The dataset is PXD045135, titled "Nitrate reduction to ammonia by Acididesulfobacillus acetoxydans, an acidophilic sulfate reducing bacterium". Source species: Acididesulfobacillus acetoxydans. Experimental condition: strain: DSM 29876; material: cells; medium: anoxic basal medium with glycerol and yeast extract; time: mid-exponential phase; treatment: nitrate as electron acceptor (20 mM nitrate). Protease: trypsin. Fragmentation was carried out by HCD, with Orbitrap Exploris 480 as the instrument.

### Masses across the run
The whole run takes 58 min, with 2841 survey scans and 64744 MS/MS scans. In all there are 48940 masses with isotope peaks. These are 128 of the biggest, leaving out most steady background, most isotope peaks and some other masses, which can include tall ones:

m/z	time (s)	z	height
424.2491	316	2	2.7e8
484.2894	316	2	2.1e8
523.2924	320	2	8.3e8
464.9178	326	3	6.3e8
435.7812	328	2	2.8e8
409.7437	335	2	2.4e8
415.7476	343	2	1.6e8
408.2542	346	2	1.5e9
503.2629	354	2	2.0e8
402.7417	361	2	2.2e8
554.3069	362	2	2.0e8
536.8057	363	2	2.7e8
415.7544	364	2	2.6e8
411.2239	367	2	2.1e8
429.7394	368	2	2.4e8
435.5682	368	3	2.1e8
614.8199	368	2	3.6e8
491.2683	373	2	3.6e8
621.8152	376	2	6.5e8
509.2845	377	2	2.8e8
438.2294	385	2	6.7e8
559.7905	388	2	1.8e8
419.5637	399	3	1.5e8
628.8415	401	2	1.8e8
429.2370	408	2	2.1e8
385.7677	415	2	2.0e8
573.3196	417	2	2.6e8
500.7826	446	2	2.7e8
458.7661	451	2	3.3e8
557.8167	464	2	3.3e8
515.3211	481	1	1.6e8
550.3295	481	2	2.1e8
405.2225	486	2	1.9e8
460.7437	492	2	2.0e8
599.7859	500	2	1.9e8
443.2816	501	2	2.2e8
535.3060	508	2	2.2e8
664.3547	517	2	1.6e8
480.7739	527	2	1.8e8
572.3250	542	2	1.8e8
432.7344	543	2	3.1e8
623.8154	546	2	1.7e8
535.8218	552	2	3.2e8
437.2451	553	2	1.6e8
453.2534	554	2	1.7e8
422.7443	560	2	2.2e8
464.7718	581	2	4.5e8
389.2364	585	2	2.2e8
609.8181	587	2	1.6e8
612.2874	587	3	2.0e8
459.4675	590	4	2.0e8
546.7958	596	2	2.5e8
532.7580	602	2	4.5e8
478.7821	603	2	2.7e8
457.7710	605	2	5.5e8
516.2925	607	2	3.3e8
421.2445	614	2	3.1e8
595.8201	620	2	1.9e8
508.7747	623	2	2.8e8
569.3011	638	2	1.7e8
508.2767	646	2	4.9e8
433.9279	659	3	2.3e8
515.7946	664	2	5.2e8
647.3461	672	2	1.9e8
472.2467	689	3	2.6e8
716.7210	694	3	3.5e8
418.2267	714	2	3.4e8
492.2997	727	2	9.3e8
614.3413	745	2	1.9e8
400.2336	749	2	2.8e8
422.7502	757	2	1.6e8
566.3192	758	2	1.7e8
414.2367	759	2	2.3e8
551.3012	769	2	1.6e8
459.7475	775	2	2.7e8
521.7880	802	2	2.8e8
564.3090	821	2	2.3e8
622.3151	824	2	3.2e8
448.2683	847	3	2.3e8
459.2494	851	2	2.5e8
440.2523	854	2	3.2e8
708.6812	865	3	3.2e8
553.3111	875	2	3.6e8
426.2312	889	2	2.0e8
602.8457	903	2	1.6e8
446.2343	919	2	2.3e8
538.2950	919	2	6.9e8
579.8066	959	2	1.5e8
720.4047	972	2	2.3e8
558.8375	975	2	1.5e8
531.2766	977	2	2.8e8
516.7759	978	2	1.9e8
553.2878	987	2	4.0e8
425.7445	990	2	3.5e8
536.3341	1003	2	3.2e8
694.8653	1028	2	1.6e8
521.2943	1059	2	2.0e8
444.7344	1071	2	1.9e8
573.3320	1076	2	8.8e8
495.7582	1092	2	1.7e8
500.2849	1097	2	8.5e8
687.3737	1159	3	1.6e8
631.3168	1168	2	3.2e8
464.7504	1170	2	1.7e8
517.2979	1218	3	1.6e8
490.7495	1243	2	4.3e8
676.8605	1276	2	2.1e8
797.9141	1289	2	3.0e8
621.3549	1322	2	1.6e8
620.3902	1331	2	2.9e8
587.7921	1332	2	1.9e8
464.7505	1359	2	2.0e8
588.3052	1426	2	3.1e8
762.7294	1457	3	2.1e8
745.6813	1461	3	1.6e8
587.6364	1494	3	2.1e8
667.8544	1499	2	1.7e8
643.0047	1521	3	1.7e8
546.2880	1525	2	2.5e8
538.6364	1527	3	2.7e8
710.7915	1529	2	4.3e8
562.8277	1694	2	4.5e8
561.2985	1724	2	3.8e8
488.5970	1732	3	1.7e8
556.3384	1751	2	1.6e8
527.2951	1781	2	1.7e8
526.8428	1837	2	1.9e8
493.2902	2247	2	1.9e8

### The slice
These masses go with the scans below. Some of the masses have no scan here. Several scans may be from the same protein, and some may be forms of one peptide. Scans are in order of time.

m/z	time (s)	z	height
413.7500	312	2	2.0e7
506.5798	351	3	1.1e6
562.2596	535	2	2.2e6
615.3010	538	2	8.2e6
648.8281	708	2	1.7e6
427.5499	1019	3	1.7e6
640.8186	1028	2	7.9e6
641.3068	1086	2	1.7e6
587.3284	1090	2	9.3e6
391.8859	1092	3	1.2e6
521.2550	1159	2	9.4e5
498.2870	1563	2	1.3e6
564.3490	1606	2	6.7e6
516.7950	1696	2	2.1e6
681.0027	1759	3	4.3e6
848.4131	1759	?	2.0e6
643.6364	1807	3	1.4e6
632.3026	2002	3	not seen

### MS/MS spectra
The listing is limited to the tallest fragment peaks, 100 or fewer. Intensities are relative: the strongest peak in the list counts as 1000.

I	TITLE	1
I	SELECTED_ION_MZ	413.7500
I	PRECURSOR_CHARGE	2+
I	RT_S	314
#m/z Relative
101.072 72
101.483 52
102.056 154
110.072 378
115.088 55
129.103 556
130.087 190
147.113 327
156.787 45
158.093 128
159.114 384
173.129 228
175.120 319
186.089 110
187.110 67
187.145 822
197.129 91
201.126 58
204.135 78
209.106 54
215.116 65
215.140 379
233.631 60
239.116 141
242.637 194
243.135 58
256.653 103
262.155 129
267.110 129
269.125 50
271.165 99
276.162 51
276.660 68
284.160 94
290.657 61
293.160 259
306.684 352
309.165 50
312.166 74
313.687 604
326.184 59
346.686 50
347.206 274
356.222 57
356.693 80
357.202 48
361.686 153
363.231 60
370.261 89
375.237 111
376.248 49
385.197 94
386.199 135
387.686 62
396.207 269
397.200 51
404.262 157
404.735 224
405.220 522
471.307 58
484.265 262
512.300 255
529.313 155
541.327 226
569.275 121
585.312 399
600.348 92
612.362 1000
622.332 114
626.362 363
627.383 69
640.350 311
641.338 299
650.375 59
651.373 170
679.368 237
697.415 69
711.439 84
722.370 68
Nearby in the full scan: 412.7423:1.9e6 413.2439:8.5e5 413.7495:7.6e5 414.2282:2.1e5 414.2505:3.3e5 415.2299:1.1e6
Marked peaks:
| m/z | ion |
|---|---|
| 175.120 | y1 +R |
| 404.262 | y3 +TK |
| 541.327 | y4 +H |
| 271.165 | y4²⁺ |
| 612.362 | y5 +A |
| 306.684 | y5²⁺ |
| 363.231 | y6²⁺ +I |
| 215.140 | b2 +TI |
| 158.093 | y1-NH3 |
| 197.129 | b2-H2O |
| 405.220 | b4-H2O |
| 187.145 | a2 |
| 110.072 | imm H |
Call: TIAHTKR (0.95)
Source protein: Small ribosomal subunit protein uS17 (rpsQ, A0A8S0X3J5)

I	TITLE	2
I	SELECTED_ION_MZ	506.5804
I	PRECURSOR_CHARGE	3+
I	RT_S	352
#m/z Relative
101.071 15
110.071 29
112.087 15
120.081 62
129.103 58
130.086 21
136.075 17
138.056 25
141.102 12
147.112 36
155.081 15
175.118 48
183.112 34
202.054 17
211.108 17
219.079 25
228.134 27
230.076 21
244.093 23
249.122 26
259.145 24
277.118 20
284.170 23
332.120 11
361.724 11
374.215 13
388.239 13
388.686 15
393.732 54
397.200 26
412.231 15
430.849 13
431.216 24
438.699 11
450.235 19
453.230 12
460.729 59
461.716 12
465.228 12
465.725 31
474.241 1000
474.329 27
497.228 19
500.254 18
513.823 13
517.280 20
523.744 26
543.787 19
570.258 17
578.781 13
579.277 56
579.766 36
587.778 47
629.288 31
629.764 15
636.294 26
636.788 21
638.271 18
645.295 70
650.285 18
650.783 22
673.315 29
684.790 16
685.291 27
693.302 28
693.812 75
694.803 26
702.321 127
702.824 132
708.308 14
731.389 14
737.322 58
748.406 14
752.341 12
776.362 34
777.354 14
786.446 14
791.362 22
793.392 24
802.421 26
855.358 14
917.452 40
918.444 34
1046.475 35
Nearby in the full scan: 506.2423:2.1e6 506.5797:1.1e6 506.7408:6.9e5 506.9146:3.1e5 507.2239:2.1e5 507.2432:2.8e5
Marked peaks:
| m/z | ion |
|---|---|
| 147.112 | y1 +K |
| 284.170 | y2 +H |
| 412.231 | y4 +AG |
| 731.389 | y6 +YR |
| 802.421 | y7 +A |
| 917.452 | y8 +D |
| 523.744 | y9²⁺ +E |
| 587.778 | y10²⁺ +Q |
| 645.295 | y11²⁺ +D |
| 702.321 | y12²⁺ +N |
| 228.134 | b2 +IN |
| 129.103 | y1-H2O |
| 130.086 | y1-NH3 |
| 450.235 | y8-H2O²⁺ |
| 578.781 | y10-H2O²⁺ |
| 579.277 | y10-NH3²⁺ |
| 636.294 | y11-H2O²⁺ |
| 636.788 | y11-NH3²⁺ |
| 693.302 | y12-H2O²⁺ |
| 693.812 | y12-NH3²⁺ |
| 211.108 | b2-NH3 |
| 579.766 | b10-H2O²⁺ |
| 101.071 | imm Q |
| 110.071 | imm H |
| 112.087 | imm R-NH3 |
| 136.075 | imm Y |
| 702.824 | y12²⁺ 13C |
Call: INDQEDAYRAGHK selected as M+1 (0.99)
Source protein: Glycosyl transferase 2 (DEACI_0190, A0A8S0WKS4)

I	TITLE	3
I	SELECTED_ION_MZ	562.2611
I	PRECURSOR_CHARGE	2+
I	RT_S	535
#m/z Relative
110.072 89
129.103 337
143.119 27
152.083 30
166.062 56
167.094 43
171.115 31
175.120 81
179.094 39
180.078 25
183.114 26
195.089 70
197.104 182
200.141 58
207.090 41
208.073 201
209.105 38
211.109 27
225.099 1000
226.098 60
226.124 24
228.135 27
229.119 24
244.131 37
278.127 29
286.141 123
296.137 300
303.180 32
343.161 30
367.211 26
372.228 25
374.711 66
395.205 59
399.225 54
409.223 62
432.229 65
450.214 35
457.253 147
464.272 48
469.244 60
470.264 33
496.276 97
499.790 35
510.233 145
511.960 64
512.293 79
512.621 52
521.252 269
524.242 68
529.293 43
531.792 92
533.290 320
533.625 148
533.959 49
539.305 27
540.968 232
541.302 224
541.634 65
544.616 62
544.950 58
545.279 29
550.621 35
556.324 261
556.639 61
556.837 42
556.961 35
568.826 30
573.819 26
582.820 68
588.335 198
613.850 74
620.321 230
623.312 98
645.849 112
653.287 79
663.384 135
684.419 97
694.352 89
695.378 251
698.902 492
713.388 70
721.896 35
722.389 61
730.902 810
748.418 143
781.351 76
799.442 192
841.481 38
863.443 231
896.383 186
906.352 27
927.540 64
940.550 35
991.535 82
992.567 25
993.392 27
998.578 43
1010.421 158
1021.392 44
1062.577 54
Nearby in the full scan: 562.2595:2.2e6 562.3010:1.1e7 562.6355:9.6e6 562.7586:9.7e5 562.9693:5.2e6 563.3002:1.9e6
Marked peaks:
| m/z | ion |
|---|---|
| 175.120 | y1 +R |
| 409.223 | y3 +AY |
| 524.242 | y4 +D |
| 653.287 | y5 +E |
| 781.351 | y6 +Q |
| 896.383 | y7 +D |
| 1010.421 | y8 +N |
| 228.135 | b2 +IN |
| 343.161 | b3 +D |
| 993.392 | y8-NH3 |
| 211.109 | b2-NH3 |
| 200.141 | a2 |
Call: INDQEDAYR (0.90)
Source protein: Glycosyl transferase 2 (DEACI_0190, A0A8S0WKS4)
Further peaks fit a co-eluting peptide: SHAVDLAKDKVAM(ox)QR, 3+, precursor 562.30. Ions: b2 225.099, b3 296.137, y2 303.180, b4 395.205, y3 450.214, b5 510.233, y4 521.252, y5 620.321, b7 694.352, y6 748.418, y7 863.443, y8 991.535, y9 1062.577

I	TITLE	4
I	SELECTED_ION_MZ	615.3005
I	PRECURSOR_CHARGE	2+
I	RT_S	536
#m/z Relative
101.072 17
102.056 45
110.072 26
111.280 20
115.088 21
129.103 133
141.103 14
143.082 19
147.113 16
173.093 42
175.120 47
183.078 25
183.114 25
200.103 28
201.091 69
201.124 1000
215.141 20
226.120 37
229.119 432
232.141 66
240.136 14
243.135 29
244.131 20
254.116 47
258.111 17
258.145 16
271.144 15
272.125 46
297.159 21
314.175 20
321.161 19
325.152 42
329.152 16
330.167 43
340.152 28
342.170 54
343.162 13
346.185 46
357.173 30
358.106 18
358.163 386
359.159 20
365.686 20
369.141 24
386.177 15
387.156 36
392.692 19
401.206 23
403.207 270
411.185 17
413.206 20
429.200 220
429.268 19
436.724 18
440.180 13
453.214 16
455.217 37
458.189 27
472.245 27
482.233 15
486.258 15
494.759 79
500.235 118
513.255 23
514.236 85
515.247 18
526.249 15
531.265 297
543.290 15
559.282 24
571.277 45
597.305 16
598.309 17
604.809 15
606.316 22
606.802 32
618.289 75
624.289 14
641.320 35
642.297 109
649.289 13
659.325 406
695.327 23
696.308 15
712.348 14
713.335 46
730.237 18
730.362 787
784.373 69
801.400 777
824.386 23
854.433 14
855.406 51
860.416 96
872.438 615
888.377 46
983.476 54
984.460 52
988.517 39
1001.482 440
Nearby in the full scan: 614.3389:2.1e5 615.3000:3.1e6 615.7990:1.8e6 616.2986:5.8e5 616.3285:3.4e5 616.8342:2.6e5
Marked peaks:
| m/z | ion |
|---|---|
| 175.120 | y1 +R |
| 232.141 | y2 +G |
| 346.185 | y3 +N |
| 403.207 | y4 +G |
| 531.265 | y5 +Q |
| 659.325 | y6 +Q |
| 330.167 | y6²⁺ |
| 730.362 | y7 +A |
| 365.686 | y7²⁺ |
| 801.400 | y8 +A |
| 401.206 | y8²⁺ |
| 872.438 | y9 +A |
| 436.724 | y9²⁺ |
| 1001.482 | y10 +E |
| 229.119 | b2 +DI |
| 358.163 | b3 +E |
| 429.200 | b4 +A |
| 500.235 | b5 +A |
| 571.277 | b6 +A |
| 386.177 | y4-NH3 |
| 514.236 | y5-NH3 |
| 642.297 | y6-NH3 |
| 713.335 | y7-NH3 |
| 357.173 | y7-NH3²⁺ |
| 784.373 | y8-NH3 |
| 392.692 | y8-NH3²⁺ |
| 855.406 | y9-NH3 |
| 983.476 | y10-H2O |
| 984.460 | y10-NH3 |
| 340.152 | b3-H2O |
| 411.185 | b4-H2O |
| 201.124 | a2 |
| 472.245 | a5 |
| 115.088 | int AA-CO |
| 143.082 | int AA |
| 200.103 | int AQ |
| 215.141 | int IE-CO |
| 243.135 | int IE |
| 254.116 | int EAA-H2O |
| 271.144 | int AAQ |
| 272.125 | int EAA |
| 314.175 | int IEA |
| 343.162 | int EAAA |
| 101.072 | imm Q |
| 102.056 | imm E |
Call: DIEAAAQQGNGR (0.99)
Source protein: Acetate kinase (ackA, A0A8S0Y446)

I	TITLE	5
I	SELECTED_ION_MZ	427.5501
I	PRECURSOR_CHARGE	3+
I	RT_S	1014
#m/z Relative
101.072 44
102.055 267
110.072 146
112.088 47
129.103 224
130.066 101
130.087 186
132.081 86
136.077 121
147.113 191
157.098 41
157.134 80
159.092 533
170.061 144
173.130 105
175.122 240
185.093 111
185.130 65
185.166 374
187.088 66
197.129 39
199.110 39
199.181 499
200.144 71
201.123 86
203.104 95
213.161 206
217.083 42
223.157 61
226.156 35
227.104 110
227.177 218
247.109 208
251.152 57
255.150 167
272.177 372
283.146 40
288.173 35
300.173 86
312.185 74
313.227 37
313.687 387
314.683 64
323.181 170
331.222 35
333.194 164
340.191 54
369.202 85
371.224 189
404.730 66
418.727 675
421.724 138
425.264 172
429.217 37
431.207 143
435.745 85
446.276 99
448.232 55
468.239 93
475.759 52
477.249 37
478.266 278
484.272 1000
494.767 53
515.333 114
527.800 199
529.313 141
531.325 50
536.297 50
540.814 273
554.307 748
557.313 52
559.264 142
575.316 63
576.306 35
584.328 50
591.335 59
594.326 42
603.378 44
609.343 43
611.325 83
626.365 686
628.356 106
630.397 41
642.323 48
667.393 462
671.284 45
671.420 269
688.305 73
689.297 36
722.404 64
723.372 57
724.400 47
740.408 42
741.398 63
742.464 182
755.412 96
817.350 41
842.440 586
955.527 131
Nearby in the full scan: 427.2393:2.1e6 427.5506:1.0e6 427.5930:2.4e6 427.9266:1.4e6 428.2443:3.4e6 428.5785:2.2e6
Marked peaks:
| m/z | ion |
|---|---|
| 147.113 | y1 +K |
| 333.194 | y2 +W |
| 446.276 | y3 +L |
| 575.316 | y4 +E |
| 494.767 | y7²⁺ +RQE |
| 576.306 | y8²⁺ +Y |
| 129.103 | y1-H2O |
| 130.087 | y1-NH3 |
| 557.313 | y4-H2O |
| 431.207 | b3-H2O |
| 559.264 | b4-H2O |
| 688.305 | b5-H2O |
| 689.297 | b5-NH3 |
| 817.350 | b6-H2O |
| 102.055 | a1 |
| 101.072 | imm Q |
| 112.088 | imm R-NH3 |
| 136.077 | imm Y |
| 159.092 | imm W |
Call: EYRQEELWK (0.90)
Source protein: NADH-dependent phenylglyoxylate dehydrogenase subunit epsilon (DEACI_1343, A0A8S0X4C0)
Further peaks fit a co-eluting peptide: LLVLSEPPKER, 3+, precursor 427.59. Ions: b2 227.177, y4 529.313, y5 626.365, y6 755.412, y7 842.440, y8 955.527

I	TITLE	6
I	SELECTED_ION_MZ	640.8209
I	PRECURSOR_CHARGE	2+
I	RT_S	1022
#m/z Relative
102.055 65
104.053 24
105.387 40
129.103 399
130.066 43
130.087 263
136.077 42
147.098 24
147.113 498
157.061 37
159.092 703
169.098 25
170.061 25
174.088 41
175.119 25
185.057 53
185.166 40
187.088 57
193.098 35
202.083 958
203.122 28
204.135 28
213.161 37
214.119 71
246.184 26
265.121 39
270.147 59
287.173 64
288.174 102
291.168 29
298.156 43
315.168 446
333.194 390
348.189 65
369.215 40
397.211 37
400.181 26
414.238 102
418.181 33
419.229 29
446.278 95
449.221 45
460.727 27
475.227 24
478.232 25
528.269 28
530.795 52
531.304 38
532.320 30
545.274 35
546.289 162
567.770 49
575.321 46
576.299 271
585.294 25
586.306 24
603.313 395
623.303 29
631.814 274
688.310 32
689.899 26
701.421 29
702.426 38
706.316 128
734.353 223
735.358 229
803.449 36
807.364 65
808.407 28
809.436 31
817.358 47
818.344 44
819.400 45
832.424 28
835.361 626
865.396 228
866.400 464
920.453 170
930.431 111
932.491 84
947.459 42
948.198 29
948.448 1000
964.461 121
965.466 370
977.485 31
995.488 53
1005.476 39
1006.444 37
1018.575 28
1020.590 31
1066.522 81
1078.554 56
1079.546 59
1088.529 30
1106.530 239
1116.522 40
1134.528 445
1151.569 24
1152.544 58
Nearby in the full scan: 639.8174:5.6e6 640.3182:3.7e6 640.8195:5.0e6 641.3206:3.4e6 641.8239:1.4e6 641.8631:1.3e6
The same neutral mass as scan 5, in a different charge state and at about the same time. The peaks in common include scan 5's y1, y2, y3, y4 and y8²⁺.
Marked peaks:
| m/z | ion |
|---|---|
| 147.113 | y1 +K |
| 333.194 | y2 +W |
| 446.278 | y3 +L |
| 575.321 | y4 +E |
| 832.424 | y6 +QE |
| 576.299 | y8²⁺ +YR |
| 449.221 | b3 +EYR |
| 706.316 | b5 +QE |
| 835.361 | b6 +E |
| 418.181 | b6²⁺ |
| 948.448 | b7 +L |
| 1134.528 | b8 +W |
| 567.770 | b8²⁺ |
| 129.103 | y1-H2O |
| 130.087 | y1-NH3 |
| 688.310 | b5-H2O |
| 817.358 | b6-H2O |
| 818.344 | b6-NH3 |
| 930.431 | b7-H2O |
| 1116.522 | b8-H2O |
| 102.055 | a1 |
| 265.121 | a2 |
| 807.364 | a6 |
| 920.453 | a7 |
| 1106.530 | a8 |
| 631.814 | prec-H2O²⁺ |
| 136.077 | imm Y |
| 159.092 | imm W |
Call: EYRQEELWK (0.99)
Source protein: NADH-dependent phenylglyoxylate dehydrogenase subunit epsilon (DEACI_1343, A0A8S0X4C0)
Further peaks fit a co-eluting peptide: SNIVMMGPTGSGK, 2+, precursor 639.82. Ions: b2 202.083, y2 204.135, y3 291.168, b3 315.168, y4 348.189, b4 414.238, b5 545.274, y6 546.289, y7 603.313, y8 734.353, y9 865.396, y10 964.461

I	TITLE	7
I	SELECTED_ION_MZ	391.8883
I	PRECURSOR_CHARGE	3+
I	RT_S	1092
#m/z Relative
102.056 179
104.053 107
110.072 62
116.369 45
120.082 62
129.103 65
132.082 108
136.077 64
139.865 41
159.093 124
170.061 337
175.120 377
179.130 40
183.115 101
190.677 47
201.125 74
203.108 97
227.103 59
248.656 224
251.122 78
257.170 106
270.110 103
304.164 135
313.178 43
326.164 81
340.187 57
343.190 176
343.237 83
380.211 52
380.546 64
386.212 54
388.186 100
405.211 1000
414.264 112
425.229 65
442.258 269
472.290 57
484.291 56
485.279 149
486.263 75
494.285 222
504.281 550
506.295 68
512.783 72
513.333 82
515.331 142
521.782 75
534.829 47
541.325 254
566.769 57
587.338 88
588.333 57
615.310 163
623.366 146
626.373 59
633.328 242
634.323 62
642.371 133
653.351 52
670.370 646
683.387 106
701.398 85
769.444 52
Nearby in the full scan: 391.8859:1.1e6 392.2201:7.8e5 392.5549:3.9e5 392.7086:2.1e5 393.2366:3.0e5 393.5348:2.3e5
Marked peaks:
| m/z | ion |
|---|---|
| 175.120 | y1 +R |
| 304.164 | y2 +E |
| 405.211 | y3 +T |
| 203.108 | y3²⁺ |
| 504.281 | y4 +V |
| 633.328 | y5 +E |
| 494.285 | y8²⁺ +RVV |
| 343.190 | b2 +WR |
| 442.258 | b3 +V |
| 541.325 | b4 +V |
| 670.370 | b5 +E |
| 769.444 | b6 +V |
| 388.186 | y3-NH3 |
| 615.310 | y5-H2O |
| 485.279 | y8-H2O²⁺ |
| 326.164 | b2-NH3 |
| 425.229 | b3-NH3 |
| 653.351 | b5-NH3 |
| 414.264 | a3 |
| 513.333 | a4 |
| 642.371 | a5 |
| 386.212 | prec-NH3³⁺ |
| 183.115 | int VT-H2O |
| 201.125 | int VT |
| 484.291 | int RVVE |
| 102.056 | imm E |
| 159.093 | imm W |
Call: WRVVEVTER (0.99)
Source protein: Small ribosomal subunit protein uS17 (rpsQ, A0A8S0X3J5)

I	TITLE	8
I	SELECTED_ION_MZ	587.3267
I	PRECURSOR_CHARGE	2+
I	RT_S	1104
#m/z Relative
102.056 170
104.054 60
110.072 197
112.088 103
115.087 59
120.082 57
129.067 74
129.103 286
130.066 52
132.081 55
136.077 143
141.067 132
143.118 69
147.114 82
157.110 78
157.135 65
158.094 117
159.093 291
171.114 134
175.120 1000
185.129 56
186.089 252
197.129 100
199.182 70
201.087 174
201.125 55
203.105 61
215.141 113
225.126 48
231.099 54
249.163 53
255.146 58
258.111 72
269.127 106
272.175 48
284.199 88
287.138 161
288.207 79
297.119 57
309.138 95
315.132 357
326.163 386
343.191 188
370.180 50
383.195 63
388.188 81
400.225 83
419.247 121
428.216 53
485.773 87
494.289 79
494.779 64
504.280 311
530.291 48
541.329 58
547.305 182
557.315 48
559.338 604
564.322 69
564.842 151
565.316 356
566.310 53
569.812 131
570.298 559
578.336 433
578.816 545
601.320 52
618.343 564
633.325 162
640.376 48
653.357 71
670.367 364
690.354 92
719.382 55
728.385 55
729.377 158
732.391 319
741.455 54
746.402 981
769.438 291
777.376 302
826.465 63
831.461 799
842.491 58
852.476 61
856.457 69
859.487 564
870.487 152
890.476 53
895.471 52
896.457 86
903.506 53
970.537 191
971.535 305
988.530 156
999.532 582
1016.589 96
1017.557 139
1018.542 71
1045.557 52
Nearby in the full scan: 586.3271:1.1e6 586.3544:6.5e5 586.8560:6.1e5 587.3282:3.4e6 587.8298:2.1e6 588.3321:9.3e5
Same neutral mass as scan 7, in a different charge state and at about the same time. Recurring here: scan 7's b2, b4, b5, b6, y1, y4, y5 and y8²⁺.
Marked peaks:
| m/z | ion |
|---|---|
| 175.120 | y1 +R |
| 504.280 | y4 +VTE |
| 633.325 | y5 +E |
| 732.391 | y6 +V |
| 831.461 | y7 +V |
| 494.289 | y8²⁺ +R |
| 343.191 | b2 +WR |
| 541.329 | b4 +VV |
| 670.367 | b5 +E |
| 769.438 | b6 +V |
| 870.487 | b7 +T |
| 999.532 | b8 +E |
| 157.110 | y1-H2O |
| 158.094 | y1-NH3 |
| 287.138 | y2-NH3 |
| 388.188 | y3-NH3 |
| 970.537 | y8-NH3 |
| 485.773 | y8-NH3²⁺ |
| 326.163 | b2-NH3 |
| 852.476 | b7-H2O |
| 842.491 | a7 |
| 971.535 | a8 |
| 578.816 | prec-NH3²⁺ |
| 102.056 | imm E |
| 112.088 | imm R-NH3 |
| 159.093 | imm W |
Call: WRVVEVTER (0.99)
Source protein: Small ribosomal subunit protein uS17 (rpsQ, A0A8S0X3J5)
Further peaks fit a co-eluting peptide: GGAEIQAQMLR, 2+, precursor 587.31. Ions: b3 186.089, y2 288.207, b4 315.132, y3 419.247, b5 428.216, y4 547.305, y5 618.343, y6 746.402, y7 859.487, y8 988.530

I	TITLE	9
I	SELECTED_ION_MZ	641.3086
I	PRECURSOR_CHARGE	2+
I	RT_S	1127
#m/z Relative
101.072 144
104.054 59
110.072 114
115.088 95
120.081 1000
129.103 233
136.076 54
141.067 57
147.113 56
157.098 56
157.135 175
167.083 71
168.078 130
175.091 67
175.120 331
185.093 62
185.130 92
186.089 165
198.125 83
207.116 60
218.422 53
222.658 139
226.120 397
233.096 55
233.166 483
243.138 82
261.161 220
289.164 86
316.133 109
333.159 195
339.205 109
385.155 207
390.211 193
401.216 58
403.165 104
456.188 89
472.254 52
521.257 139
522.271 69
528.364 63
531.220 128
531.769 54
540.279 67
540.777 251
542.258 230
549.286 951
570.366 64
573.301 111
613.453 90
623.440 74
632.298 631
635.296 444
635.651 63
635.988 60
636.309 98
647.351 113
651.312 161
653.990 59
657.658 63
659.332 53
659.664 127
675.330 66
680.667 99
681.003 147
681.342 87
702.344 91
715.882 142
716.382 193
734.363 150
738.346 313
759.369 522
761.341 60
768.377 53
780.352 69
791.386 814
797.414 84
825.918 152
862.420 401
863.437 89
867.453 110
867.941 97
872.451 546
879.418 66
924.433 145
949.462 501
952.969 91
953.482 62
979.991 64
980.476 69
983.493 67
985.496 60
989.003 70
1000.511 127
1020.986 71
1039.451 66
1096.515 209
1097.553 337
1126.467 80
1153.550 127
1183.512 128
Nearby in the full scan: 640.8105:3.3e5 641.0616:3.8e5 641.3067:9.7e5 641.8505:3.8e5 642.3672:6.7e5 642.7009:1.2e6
Marked peaks:
| m/z | ion |
|---|---|
| 175.120 | y1 +R |
| 289.164 | y3 +GG |
| 390.211 | y4 +T |
| 521.257 | y5 +M |
| 635.296 | y6 +N |
| 734.363 | y7 +V |
| 791.386 | y8 +G |
| 862.420 | y9 +A |
| 949.462 | y10 +S |
| 1096.515 | y11 +F |
| 1153.550 | y12 +G |
| 186.089 | b2 +QG |
| 333.159 | b3 +F |
| 168.078 | b2-H2O |
| 316.133 | b3-NH3 |
| 403.165 | b4-NH3 |
| 531.220 | b6-NH3 |
| 101.072 | a1 |
| 632.298 | prec-H2O²⁺ |
| 104.054 | imm M |
| 120.081 | imm F |
Call: QGFSAGVNMTGGR (0.99)
Source protein: NADH-dependent phenylglyoxylate dehydrogenase subunit epsilon (DEACI_1343, A0A8S0X4C0)
Further peaks fit a co-eluting peptide: ALPQLGETAPER, 2+, precursor 641.35. Ions: b2 185.130, y3 401.216, y4 472.254, y5 573.301, y6 702.344, y7 759.369, y8 872.451, y9 1000.511

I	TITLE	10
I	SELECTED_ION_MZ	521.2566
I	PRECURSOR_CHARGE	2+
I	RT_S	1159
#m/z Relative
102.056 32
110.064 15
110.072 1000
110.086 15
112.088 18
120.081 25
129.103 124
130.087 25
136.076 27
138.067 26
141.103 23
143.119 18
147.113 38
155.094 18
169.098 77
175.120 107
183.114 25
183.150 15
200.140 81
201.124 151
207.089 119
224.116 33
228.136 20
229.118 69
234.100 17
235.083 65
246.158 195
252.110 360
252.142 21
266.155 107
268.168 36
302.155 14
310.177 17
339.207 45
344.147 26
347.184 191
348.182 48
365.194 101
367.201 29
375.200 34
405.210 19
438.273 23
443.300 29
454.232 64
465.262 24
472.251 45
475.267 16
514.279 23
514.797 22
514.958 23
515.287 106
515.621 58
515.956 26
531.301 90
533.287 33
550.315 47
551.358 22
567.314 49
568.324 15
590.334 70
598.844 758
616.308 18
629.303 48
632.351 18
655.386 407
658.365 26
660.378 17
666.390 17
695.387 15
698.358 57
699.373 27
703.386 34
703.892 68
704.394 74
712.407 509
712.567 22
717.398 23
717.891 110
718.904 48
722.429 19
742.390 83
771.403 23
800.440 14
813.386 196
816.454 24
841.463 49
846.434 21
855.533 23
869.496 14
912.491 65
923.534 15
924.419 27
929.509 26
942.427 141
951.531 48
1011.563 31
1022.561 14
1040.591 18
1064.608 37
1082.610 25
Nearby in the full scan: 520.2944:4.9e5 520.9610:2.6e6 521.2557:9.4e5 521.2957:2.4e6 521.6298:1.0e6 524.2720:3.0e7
Marked peaks:
| m/z | ion |
|---|---|
| 147.113 | y1 +K |
| 310.177 | y2 +Y |
| 367.201 | y3 +G |
| 454.232 | y4 +S |
| 567.314 | y5 +L |
| 698.358 | y6 +M |
| 813.386 | y7 +D |
| 942.427 | y8 +E |
| 229.118 | b2 +VE |
| 344.147 | b3 +D |
| 129.103 | y1-H2O |
| 130.087 | y1-NH3 |
| 924.419 | y8-H2O |
| 201.124 | a2 |
| 102.056 | imm E |
| 136.076 | imm Y |
Call: VEDMLSGYK (0.90)
Source protein: Glycosyl transferase 2 (DEACI_0190, A0A8S0WKS4)
Further peaks fit a co-eluting peptide: HNLPAVAVLDREAR, 3+, precursor 520.96. Ions: y1 175.120, y2 246.158, b2 252.110, b3 365.194, y3 375.200, y4 531.301, b5 533.287, b6 632.351

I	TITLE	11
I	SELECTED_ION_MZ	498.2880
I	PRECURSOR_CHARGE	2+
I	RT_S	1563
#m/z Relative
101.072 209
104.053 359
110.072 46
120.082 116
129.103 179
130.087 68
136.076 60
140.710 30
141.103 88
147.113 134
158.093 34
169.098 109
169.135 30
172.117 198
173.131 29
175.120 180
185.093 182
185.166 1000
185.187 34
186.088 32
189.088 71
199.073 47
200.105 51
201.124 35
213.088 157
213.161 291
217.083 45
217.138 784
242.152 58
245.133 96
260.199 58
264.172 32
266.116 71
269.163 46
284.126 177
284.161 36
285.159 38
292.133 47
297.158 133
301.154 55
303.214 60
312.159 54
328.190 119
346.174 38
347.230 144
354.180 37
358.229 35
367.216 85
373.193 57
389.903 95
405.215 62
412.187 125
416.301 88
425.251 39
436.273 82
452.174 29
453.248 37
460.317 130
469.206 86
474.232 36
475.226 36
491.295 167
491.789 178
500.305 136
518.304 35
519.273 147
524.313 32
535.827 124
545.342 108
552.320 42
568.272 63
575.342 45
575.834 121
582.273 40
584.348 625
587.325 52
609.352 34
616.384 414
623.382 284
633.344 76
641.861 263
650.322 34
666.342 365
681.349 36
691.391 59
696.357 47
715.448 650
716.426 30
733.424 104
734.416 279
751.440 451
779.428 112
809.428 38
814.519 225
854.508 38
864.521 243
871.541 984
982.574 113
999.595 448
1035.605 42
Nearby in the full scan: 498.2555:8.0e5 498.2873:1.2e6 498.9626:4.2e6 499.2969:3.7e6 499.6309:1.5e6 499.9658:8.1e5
Marked peaks:
| m/z | ion |
|---|---|
| 147.113 | y1 +K |
| 260.199 | y2 +I |
| 347.230 | y3 +S |
| 460.317 | y4 +L |
| 623.382 | y5 +Y |
| 751.440 | y6 +Q |
| 864.521 | y7 +L |
| 245.133 | b2 +ML |
| 373.193 | b3 +Q |
| 129.103 | y1-H2O |
| 130.087 | y1-NH3 |
| 733.424 | y6-H2O |
| 734.416 | y6-NH3 |
| 367.216 | y6-H2O²⁺ |
| 217.138 | a2 |
| 405.215 | int LQY |
| 518.304 | int LQYL |
| 101.072 | imm Q |
| 104.053 | imm M |
| 136.076 | imm Y |
Call: MLQYLSIK (0.99)
Source protein: Glycosyl transferase 2 (DEACI_0190, A0A8S0WKS4)
Further peaks fit a co-eluting peptide: LVDPAQGVVAELKR, 3+, precursor 498.96. Ions: y1 175.120, b2 213.161, y2 303.214, b3 328.190, y3 416.301, y4 545.342, y5 616.384, y6 715.448, y7 814.519, y8 871.541, y9 999.595

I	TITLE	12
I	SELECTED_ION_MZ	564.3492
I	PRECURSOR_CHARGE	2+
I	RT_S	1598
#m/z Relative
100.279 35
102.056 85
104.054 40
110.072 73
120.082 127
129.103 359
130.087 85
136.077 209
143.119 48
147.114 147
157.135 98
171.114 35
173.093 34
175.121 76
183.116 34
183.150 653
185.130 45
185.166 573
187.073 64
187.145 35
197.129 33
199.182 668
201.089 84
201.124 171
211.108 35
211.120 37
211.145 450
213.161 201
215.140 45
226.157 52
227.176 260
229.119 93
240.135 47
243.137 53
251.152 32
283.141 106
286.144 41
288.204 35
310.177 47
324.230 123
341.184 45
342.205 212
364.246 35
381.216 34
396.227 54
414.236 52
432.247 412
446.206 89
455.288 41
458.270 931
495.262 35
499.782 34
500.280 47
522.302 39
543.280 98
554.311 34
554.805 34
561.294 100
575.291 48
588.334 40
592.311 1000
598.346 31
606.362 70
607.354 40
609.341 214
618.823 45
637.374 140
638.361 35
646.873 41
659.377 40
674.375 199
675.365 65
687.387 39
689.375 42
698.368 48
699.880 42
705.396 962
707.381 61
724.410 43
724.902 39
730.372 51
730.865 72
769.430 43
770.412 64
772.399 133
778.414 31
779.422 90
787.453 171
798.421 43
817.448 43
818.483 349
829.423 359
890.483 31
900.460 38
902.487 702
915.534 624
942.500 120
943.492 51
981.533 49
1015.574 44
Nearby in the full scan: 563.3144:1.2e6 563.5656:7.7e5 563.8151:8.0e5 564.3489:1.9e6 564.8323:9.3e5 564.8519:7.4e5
Marked peaks:
| m/z | ion |
|---|---|
| 147.114 | y1 +K |
| 310.177 | y2 +Y |
| 381.216 | y3 +A |
| 495.262 | y4 +N |
| 592.311 | y5 +P |
| 705.396 | y6 +L |
| 818.483 | y7 +I |
| 915.534 | y8 +P |
| 458.270 | y8²⁺ |
| 213.161 | b2 +VL |
| 129.103 | y1-H2O |
| 130.087 | y1-NH3 |
| 185.166 | a2 |
| 283.141 | int PNA |
| 324.230 | int LPI |
| 396.227 | int LPNA |
| 446.206 | int PNAY |
| 606.362 | int PILPNA |
| 136.077 | imm Y |
Call: VLPILPNAYK (0.99)
Source protein: NADH-dependent phenylglyoxylate dehydrogenase subunit epsilon (DEACI_1343, A0A8S0X4C0)
Further peaks fit a co-eluting peptide: LIDILEPTSK, 2+, precursor 564.83. Ions: b2 227.176, b3 342.205, y4 432.247, b4 455.288, y5 561.294, y6 674.375, y8 902.487, y9 1015.574

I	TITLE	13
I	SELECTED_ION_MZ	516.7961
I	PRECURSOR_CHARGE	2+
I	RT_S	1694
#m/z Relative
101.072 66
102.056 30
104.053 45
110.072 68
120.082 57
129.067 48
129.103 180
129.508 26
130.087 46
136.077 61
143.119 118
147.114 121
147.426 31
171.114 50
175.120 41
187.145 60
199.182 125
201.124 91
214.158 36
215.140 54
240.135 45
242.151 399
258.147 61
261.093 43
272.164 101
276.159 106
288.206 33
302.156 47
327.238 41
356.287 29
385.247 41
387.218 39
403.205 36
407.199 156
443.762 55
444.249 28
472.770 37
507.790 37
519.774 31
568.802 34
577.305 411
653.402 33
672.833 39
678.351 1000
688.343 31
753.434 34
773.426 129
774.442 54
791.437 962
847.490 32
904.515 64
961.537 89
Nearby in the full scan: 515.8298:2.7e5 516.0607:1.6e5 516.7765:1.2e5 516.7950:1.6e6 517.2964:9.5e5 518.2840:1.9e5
Marked peaks:
| m/z | ion |
|---|---|
| 147.114 | y1 +K |
| 276.159 | y2 +E |
| 407.199 | y3 +M |
| 577.305 | y5 +GL |
| 678.351 | y6 +T |
| 791.437 | y7 +L |
| 904.515 | y8 +I |
| 961.537 | y9 +G |
| 129.067 | b2 +AG |
| 242.151 | b3 +I |
| 129.103 | y1-H2O |
| 130.087 | y1-NH3 |
| 258.147 | y2-H2O |
| 773.426 | y7-H2O |
| 387.218 | y7-H2O²⁺ |
| 443.762 | y8-H2O²⁺ |
| 444.249 | y8-NH3²⁺ |
| 101.072 | a2 |
| 214.158 | a3 |
| 507.790 | prec-H2O²⁺ |
| 143.119 | int GI-CO |
| 171.114 | int GI |
| 187.145 | int LT-CO |
| 215.140 | int LT |
| 261.093 | int ME |
| 272.164 | int LTG |
| 302.156 | int GLM |
| 385.247 | int GILT |
| 403.205 | int TGLM |
| 102.056 | imm E |
| 104.053 | imm M |
Call: AGILTGLMEK (0.99)
Source protein: NADH-dependent phenylglyoxylate dehydrogenase subunit epsilon (DEACI_1343, A0A8S0X4C0)

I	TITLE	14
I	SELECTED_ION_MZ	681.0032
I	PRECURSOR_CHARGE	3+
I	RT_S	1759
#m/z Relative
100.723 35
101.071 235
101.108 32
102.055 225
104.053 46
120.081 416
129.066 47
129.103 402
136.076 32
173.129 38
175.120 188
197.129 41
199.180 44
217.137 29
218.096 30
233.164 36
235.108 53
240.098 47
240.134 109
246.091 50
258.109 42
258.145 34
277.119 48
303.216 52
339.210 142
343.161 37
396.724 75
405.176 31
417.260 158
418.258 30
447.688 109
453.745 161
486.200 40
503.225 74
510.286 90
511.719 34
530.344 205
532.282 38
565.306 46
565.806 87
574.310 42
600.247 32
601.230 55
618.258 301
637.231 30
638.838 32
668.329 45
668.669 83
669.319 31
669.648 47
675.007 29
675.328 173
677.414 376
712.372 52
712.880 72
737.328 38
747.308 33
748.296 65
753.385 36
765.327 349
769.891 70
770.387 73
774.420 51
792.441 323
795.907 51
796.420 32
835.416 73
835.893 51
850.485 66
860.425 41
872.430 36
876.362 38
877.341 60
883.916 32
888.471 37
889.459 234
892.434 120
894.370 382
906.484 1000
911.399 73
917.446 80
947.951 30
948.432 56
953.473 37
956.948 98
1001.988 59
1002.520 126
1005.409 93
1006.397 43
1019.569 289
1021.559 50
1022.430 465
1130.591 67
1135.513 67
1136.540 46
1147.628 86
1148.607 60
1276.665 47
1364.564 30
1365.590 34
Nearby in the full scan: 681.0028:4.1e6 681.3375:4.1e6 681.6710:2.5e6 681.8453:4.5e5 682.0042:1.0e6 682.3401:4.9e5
Marked peaks:
| m/z | ion |
|---|---|
| 175.120 | y1 +R |
| 303.216 | y2 +K |
| 417.260 | y3 +N |
| 530.344 | y4 +L |
| 677.414 | y5 +F |
| 339.210 | y5²⁺ |
| 792.441 | y6 +D |
| 396.724 | y6²⁺ |
| 906.484 | y7 +N |
| 453.745 | y7²⁺ |
| 1019.569 | y8 +I |
| 510.286 | y8²⁺ |
| 1147.628 | y9 +Q |
| 1276.665 | y10 +E |
| 638.838 | y10²⁺ |
| 712.372 | y11²⁺ +F |
| 769.891 | y12²⁺ +D |
| 835.416 | y13²⁺ +M |
| 892.434 | y14²⁺ +N |
| 956.948 | y15²⁺ +E |
| 258.145 | b2 +KE |
| 503.225 | b4 +NM |
| 618.258 | b5 +D |
| 765.327 | b6 +F |
| 894.370 | b7 +E |
| 447.688 | b7²⁺ |
| 1022.430 | b8 +Q |
| 511.719 | b8²⁺ |
| 1135.513 | b9 +I |
| 888.471 | y7-H2O |
| 889.459 | y7-NH3 |
| 1130.591 | y9-NH3 |
| 565.306 | y9-H2O²⁺ |
| 565.806 | y9-NH3²⁺ |
| 883.916 | y14-NH3²⁺ |
| 947.951 | y15-H2O²⁺ |
| 948.432 | y15-NH3²⁺ |
| 240.134 | b2-H2O |
| 486.200 | b4-NH3 |
| 600.247 | b5-H2O |
| 601.230 | b5-NH3 |
| 748.296 | b6-NH3 |
| 876.362 | b7-H2O |
| 877.341 | b7-NH3 |
| 1005.409 | b8-NH3 |
| 101.108 | a1 |
| 737.328 | a6 |
| 675.328 | prec-NH3³⁺ |
| 218.096 | int NM-CO |
| 240.098 | int EQ-H2O |
| 246.091 | int NM |
| 258.109 | int EQ |
| 277.119 | int FE |
| 343.161 | int IND |
| 405.176 | int FEQ |
| 101.071 | imm Q |
| 102.055 | imm E |
| 104.053 | imm M |
| 120.081 | imm F |
| 712.880 | y11²⁺ 13C |
| 770.387 | y12²⁺ 13C |
Call: KENMDFEQINDFLNKR (0.99)
Source protein: Acetate kinase (ackA, A0A8S0Y446)

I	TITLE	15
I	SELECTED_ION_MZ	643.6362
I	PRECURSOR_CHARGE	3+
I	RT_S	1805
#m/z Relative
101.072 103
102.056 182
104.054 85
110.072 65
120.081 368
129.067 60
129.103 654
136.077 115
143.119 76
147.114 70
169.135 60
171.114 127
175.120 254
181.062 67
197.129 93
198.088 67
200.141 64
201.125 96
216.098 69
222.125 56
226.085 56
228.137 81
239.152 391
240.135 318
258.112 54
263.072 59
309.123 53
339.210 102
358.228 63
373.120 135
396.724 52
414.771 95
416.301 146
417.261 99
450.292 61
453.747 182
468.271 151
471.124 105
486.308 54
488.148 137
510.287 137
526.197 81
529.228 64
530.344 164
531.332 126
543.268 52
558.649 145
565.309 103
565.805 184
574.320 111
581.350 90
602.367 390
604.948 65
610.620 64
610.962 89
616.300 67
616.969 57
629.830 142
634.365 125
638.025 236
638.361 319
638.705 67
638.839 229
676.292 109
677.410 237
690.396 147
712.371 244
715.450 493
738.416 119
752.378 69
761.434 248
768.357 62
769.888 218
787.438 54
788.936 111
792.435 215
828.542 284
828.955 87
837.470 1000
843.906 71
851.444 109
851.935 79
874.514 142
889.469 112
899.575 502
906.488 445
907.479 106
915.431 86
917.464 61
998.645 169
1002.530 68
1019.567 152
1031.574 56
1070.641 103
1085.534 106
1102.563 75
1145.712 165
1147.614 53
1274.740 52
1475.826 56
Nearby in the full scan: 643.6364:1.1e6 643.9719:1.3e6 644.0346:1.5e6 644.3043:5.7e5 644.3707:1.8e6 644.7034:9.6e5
Against scan 14, this peptide measures about 112.10 Da lighter. The peaks in common include scan 14's y7, y7²⁺, y8, y8²⁺, y9, y10²⁺, y11²⁺ and y12²⁺.
Marked peaks:
| m/z | ion |
|---|---|
| 175.120 | y1 +R |
| 417.261 | y3 +NK |
| 530.344 | y4 +L |
| 677.410 | y5 +F |
| 339.210 | y5²⁺ |
| 792.435 | y6 +D |
| 396.724 | y6²⁺ |
| 906.488 | y7 +N |
| 453.747 | y7²⁺ |
| 1019.567 | y8 +I |
| 510.287 | y8²⁺ |
| 1147.614 | y9 +Q |
| 574.320 | y9²⁺ |
| 638.839 | y10²⁺ +E |
| 712.371 | y11²⁺ +F |
| 769.888 | y12²⁺ +D |
| 889.469 | y7-NH3 |
| 1002.530 | y8-NH3 |
| 565.309 | y9-H2O²⁺ |
| 565.805 | y9-NH3²⁺ |
| 629.830 | y10-H2O²⁺ |
| 226.085 | b2-H2O |
| 373.120 | b3-H2O |
| 488.148 | b4-H2O |
| 102.056 | a1 |
| 216.098 | a2 |
| 101.072 | imm Q |
| 104.054 | imm M |
| 120.081 | imm F |
Call: ENM(ox)DFEQINDFLNKR (0.99)
Source protein: Acetate kinase (ackA, A0A8S0Y446)
Further peaks fit a co-eluting peptide: QKPTNSEFVALLADKLR, 3+, precursor 644.03. Ions: y3 416.301, y4 531.332, y5 602.367, y6 715.450, y8 899.575, y9 998.645, b10 1102.563, y10 1145.712, y13 1475.826

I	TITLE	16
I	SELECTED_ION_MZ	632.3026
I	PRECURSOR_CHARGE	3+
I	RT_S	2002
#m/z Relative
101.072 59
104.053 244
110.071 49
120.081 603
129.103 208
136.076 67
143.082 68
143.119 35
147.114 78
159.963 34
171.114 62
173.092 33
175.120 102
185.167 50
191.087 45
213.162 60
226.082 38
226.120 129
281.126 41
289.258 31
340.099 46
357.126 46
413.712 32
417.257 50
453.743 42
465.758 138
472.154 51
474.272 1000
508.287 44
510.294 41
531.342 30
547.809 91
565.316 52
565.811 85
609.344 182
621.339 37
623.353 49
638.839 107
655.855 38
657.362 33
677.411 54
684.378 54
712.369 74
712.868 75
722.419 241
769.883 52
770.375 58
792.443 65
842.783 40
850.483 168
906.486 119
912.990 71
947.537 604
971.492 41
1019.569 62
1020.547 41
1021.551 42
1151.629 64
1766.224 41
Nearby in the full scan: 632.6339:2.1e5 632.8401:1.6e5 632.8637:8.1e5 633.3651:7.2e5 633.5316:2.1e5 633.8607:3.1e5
Against scan 15, the neutral mass is about 34.00 Da lighter. The peaks in common include scan 15's y6, y7, y7²⁺, y8, y8²⁺, y10²⁺, y11²⁺ and y12²⁺.
Marked peaks:
| m/z | ion |
|---|---|
| 175.120 | y1 +R |
| 417.257 | y3 +NK |
| 677.411 | y5 +FL |
| 792.443 | y6 +D |
| 906.486 | y7 +N |
| 453.743 | y7²⁺ |
| 1019.569 | y8 +I |
| 510.294 | y8²⁺ |
| 638.839 | y10²⁺ +EQ |
| 712.369 | y11²⁺ +F |
| 769.883 | y12²⁺ +D |
| 226.082 | b2 +(pyro)-EN |
| 357.126 | b3 +M |
| 472.154 | b4 +D |
| 565.316 | y9-H2O²⁺ |
| 565.811 | y9-NH3²⁺ |
| 340.099 | b3-NH3 |
| 101.072 | imm Q |
| 104.053 | imm M |
| 120.081 | imm F |
| 712.868 | y11²⁺ 13C |
Call: (pyro)-ENMDFEQINDFLNKR (0.65)
Source protein: Acetate kinase (ackA, A0A8S0Y446), if the peptide is right

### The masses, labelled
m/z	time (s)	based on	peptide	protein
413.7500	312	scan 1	TIAHTKR	rpsQ
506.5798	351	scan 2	INDQEDAYRAGHK selected as M+1	Glycosyl transferase 2 (A0A8S0WKS4)
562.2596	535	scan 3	INDQEDAYR	Glycosyl transferase 2 (A0A8S0WKS4)
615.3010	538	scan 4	DIEAAAQQGNGR	ackA
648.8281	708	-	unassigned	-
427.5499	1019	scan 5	EYRQEELWK	NADH-dependent phenylglyoxylate dehydrogenase subunit epsilon (A0A8S0X4C0)
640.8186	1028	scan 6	EYRQEELWK	NADH-dependent phenylglyoxylate dehydrogenase subunit epsilon (A0A8S0X4C0)
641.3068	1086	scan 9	QGFSAGVNMTGGR	NADH-dependent phenylglyoxylate dehydrogenase subunit epsilon (A0A8S0X4C0)
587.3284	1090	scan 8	WRVVEVTER	rpsQ
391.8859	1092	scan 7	WRVVEVTER	rpsQ
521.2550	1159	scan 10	VEDMLSGYK	Glycosyl transferase 2 (A0A8S0WKS4)
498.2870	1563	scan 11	MLQYLSIK	Glycosyl transferase 2 (A0A8S0WKS4)
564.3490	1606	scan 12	VLPILPNAYK	NADH-dependent phenylglyoxylate dehydrogenase subunit epsilon (A0A8S0X4C0)
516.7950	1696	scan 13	AGILTGLMEK	NADH-dependent phenylglyoxylate dehydrogenase subunit epsilon (A0A8S0X4C0)
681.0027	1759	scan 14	KENMDFEQINDFLNKR	ackA
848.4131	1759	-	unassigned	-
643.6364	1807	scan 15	ENM(ox)DFEQINDFLNKR	ackA
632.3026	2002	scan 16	(pyro)-ENMDFEQINDFLNKR (uncertain)	ackA, if the peptide is right

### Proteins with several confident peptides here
- Scans 1, 7 and 8: 2 peptides of Small ribosomal subunit protein uS17 (rpsQ, A0A8S0X3J5). These scans cover residues 38-44 and 74-82 of its 86 residues.
- Scans 2, 3, 10 and 11: 4 peptides of Glycosyl transferase 2 (DEACI_0190, A0A8S0WKS4). These scans cover residues 112-124, 142-150 and 294-301 of its 305 residues.
- Scans 4, 14 and 15: 3 peptides of Acetate kinase (ackA, A0A8S0Y446). These scans cover residues 256-271 and 286-297 of its 399 residues. Scan 16 may belong here too.
- Scans 5, 6, 9, 12 and 13: 4 peptides of NADH-dependent phenylglyoxylate dehydrogenase subunit epsilon (DEACI_1343, A0A8S0X4C0). These scans cover residues 288-310, 377-386 and 410-418 of its 426 residues.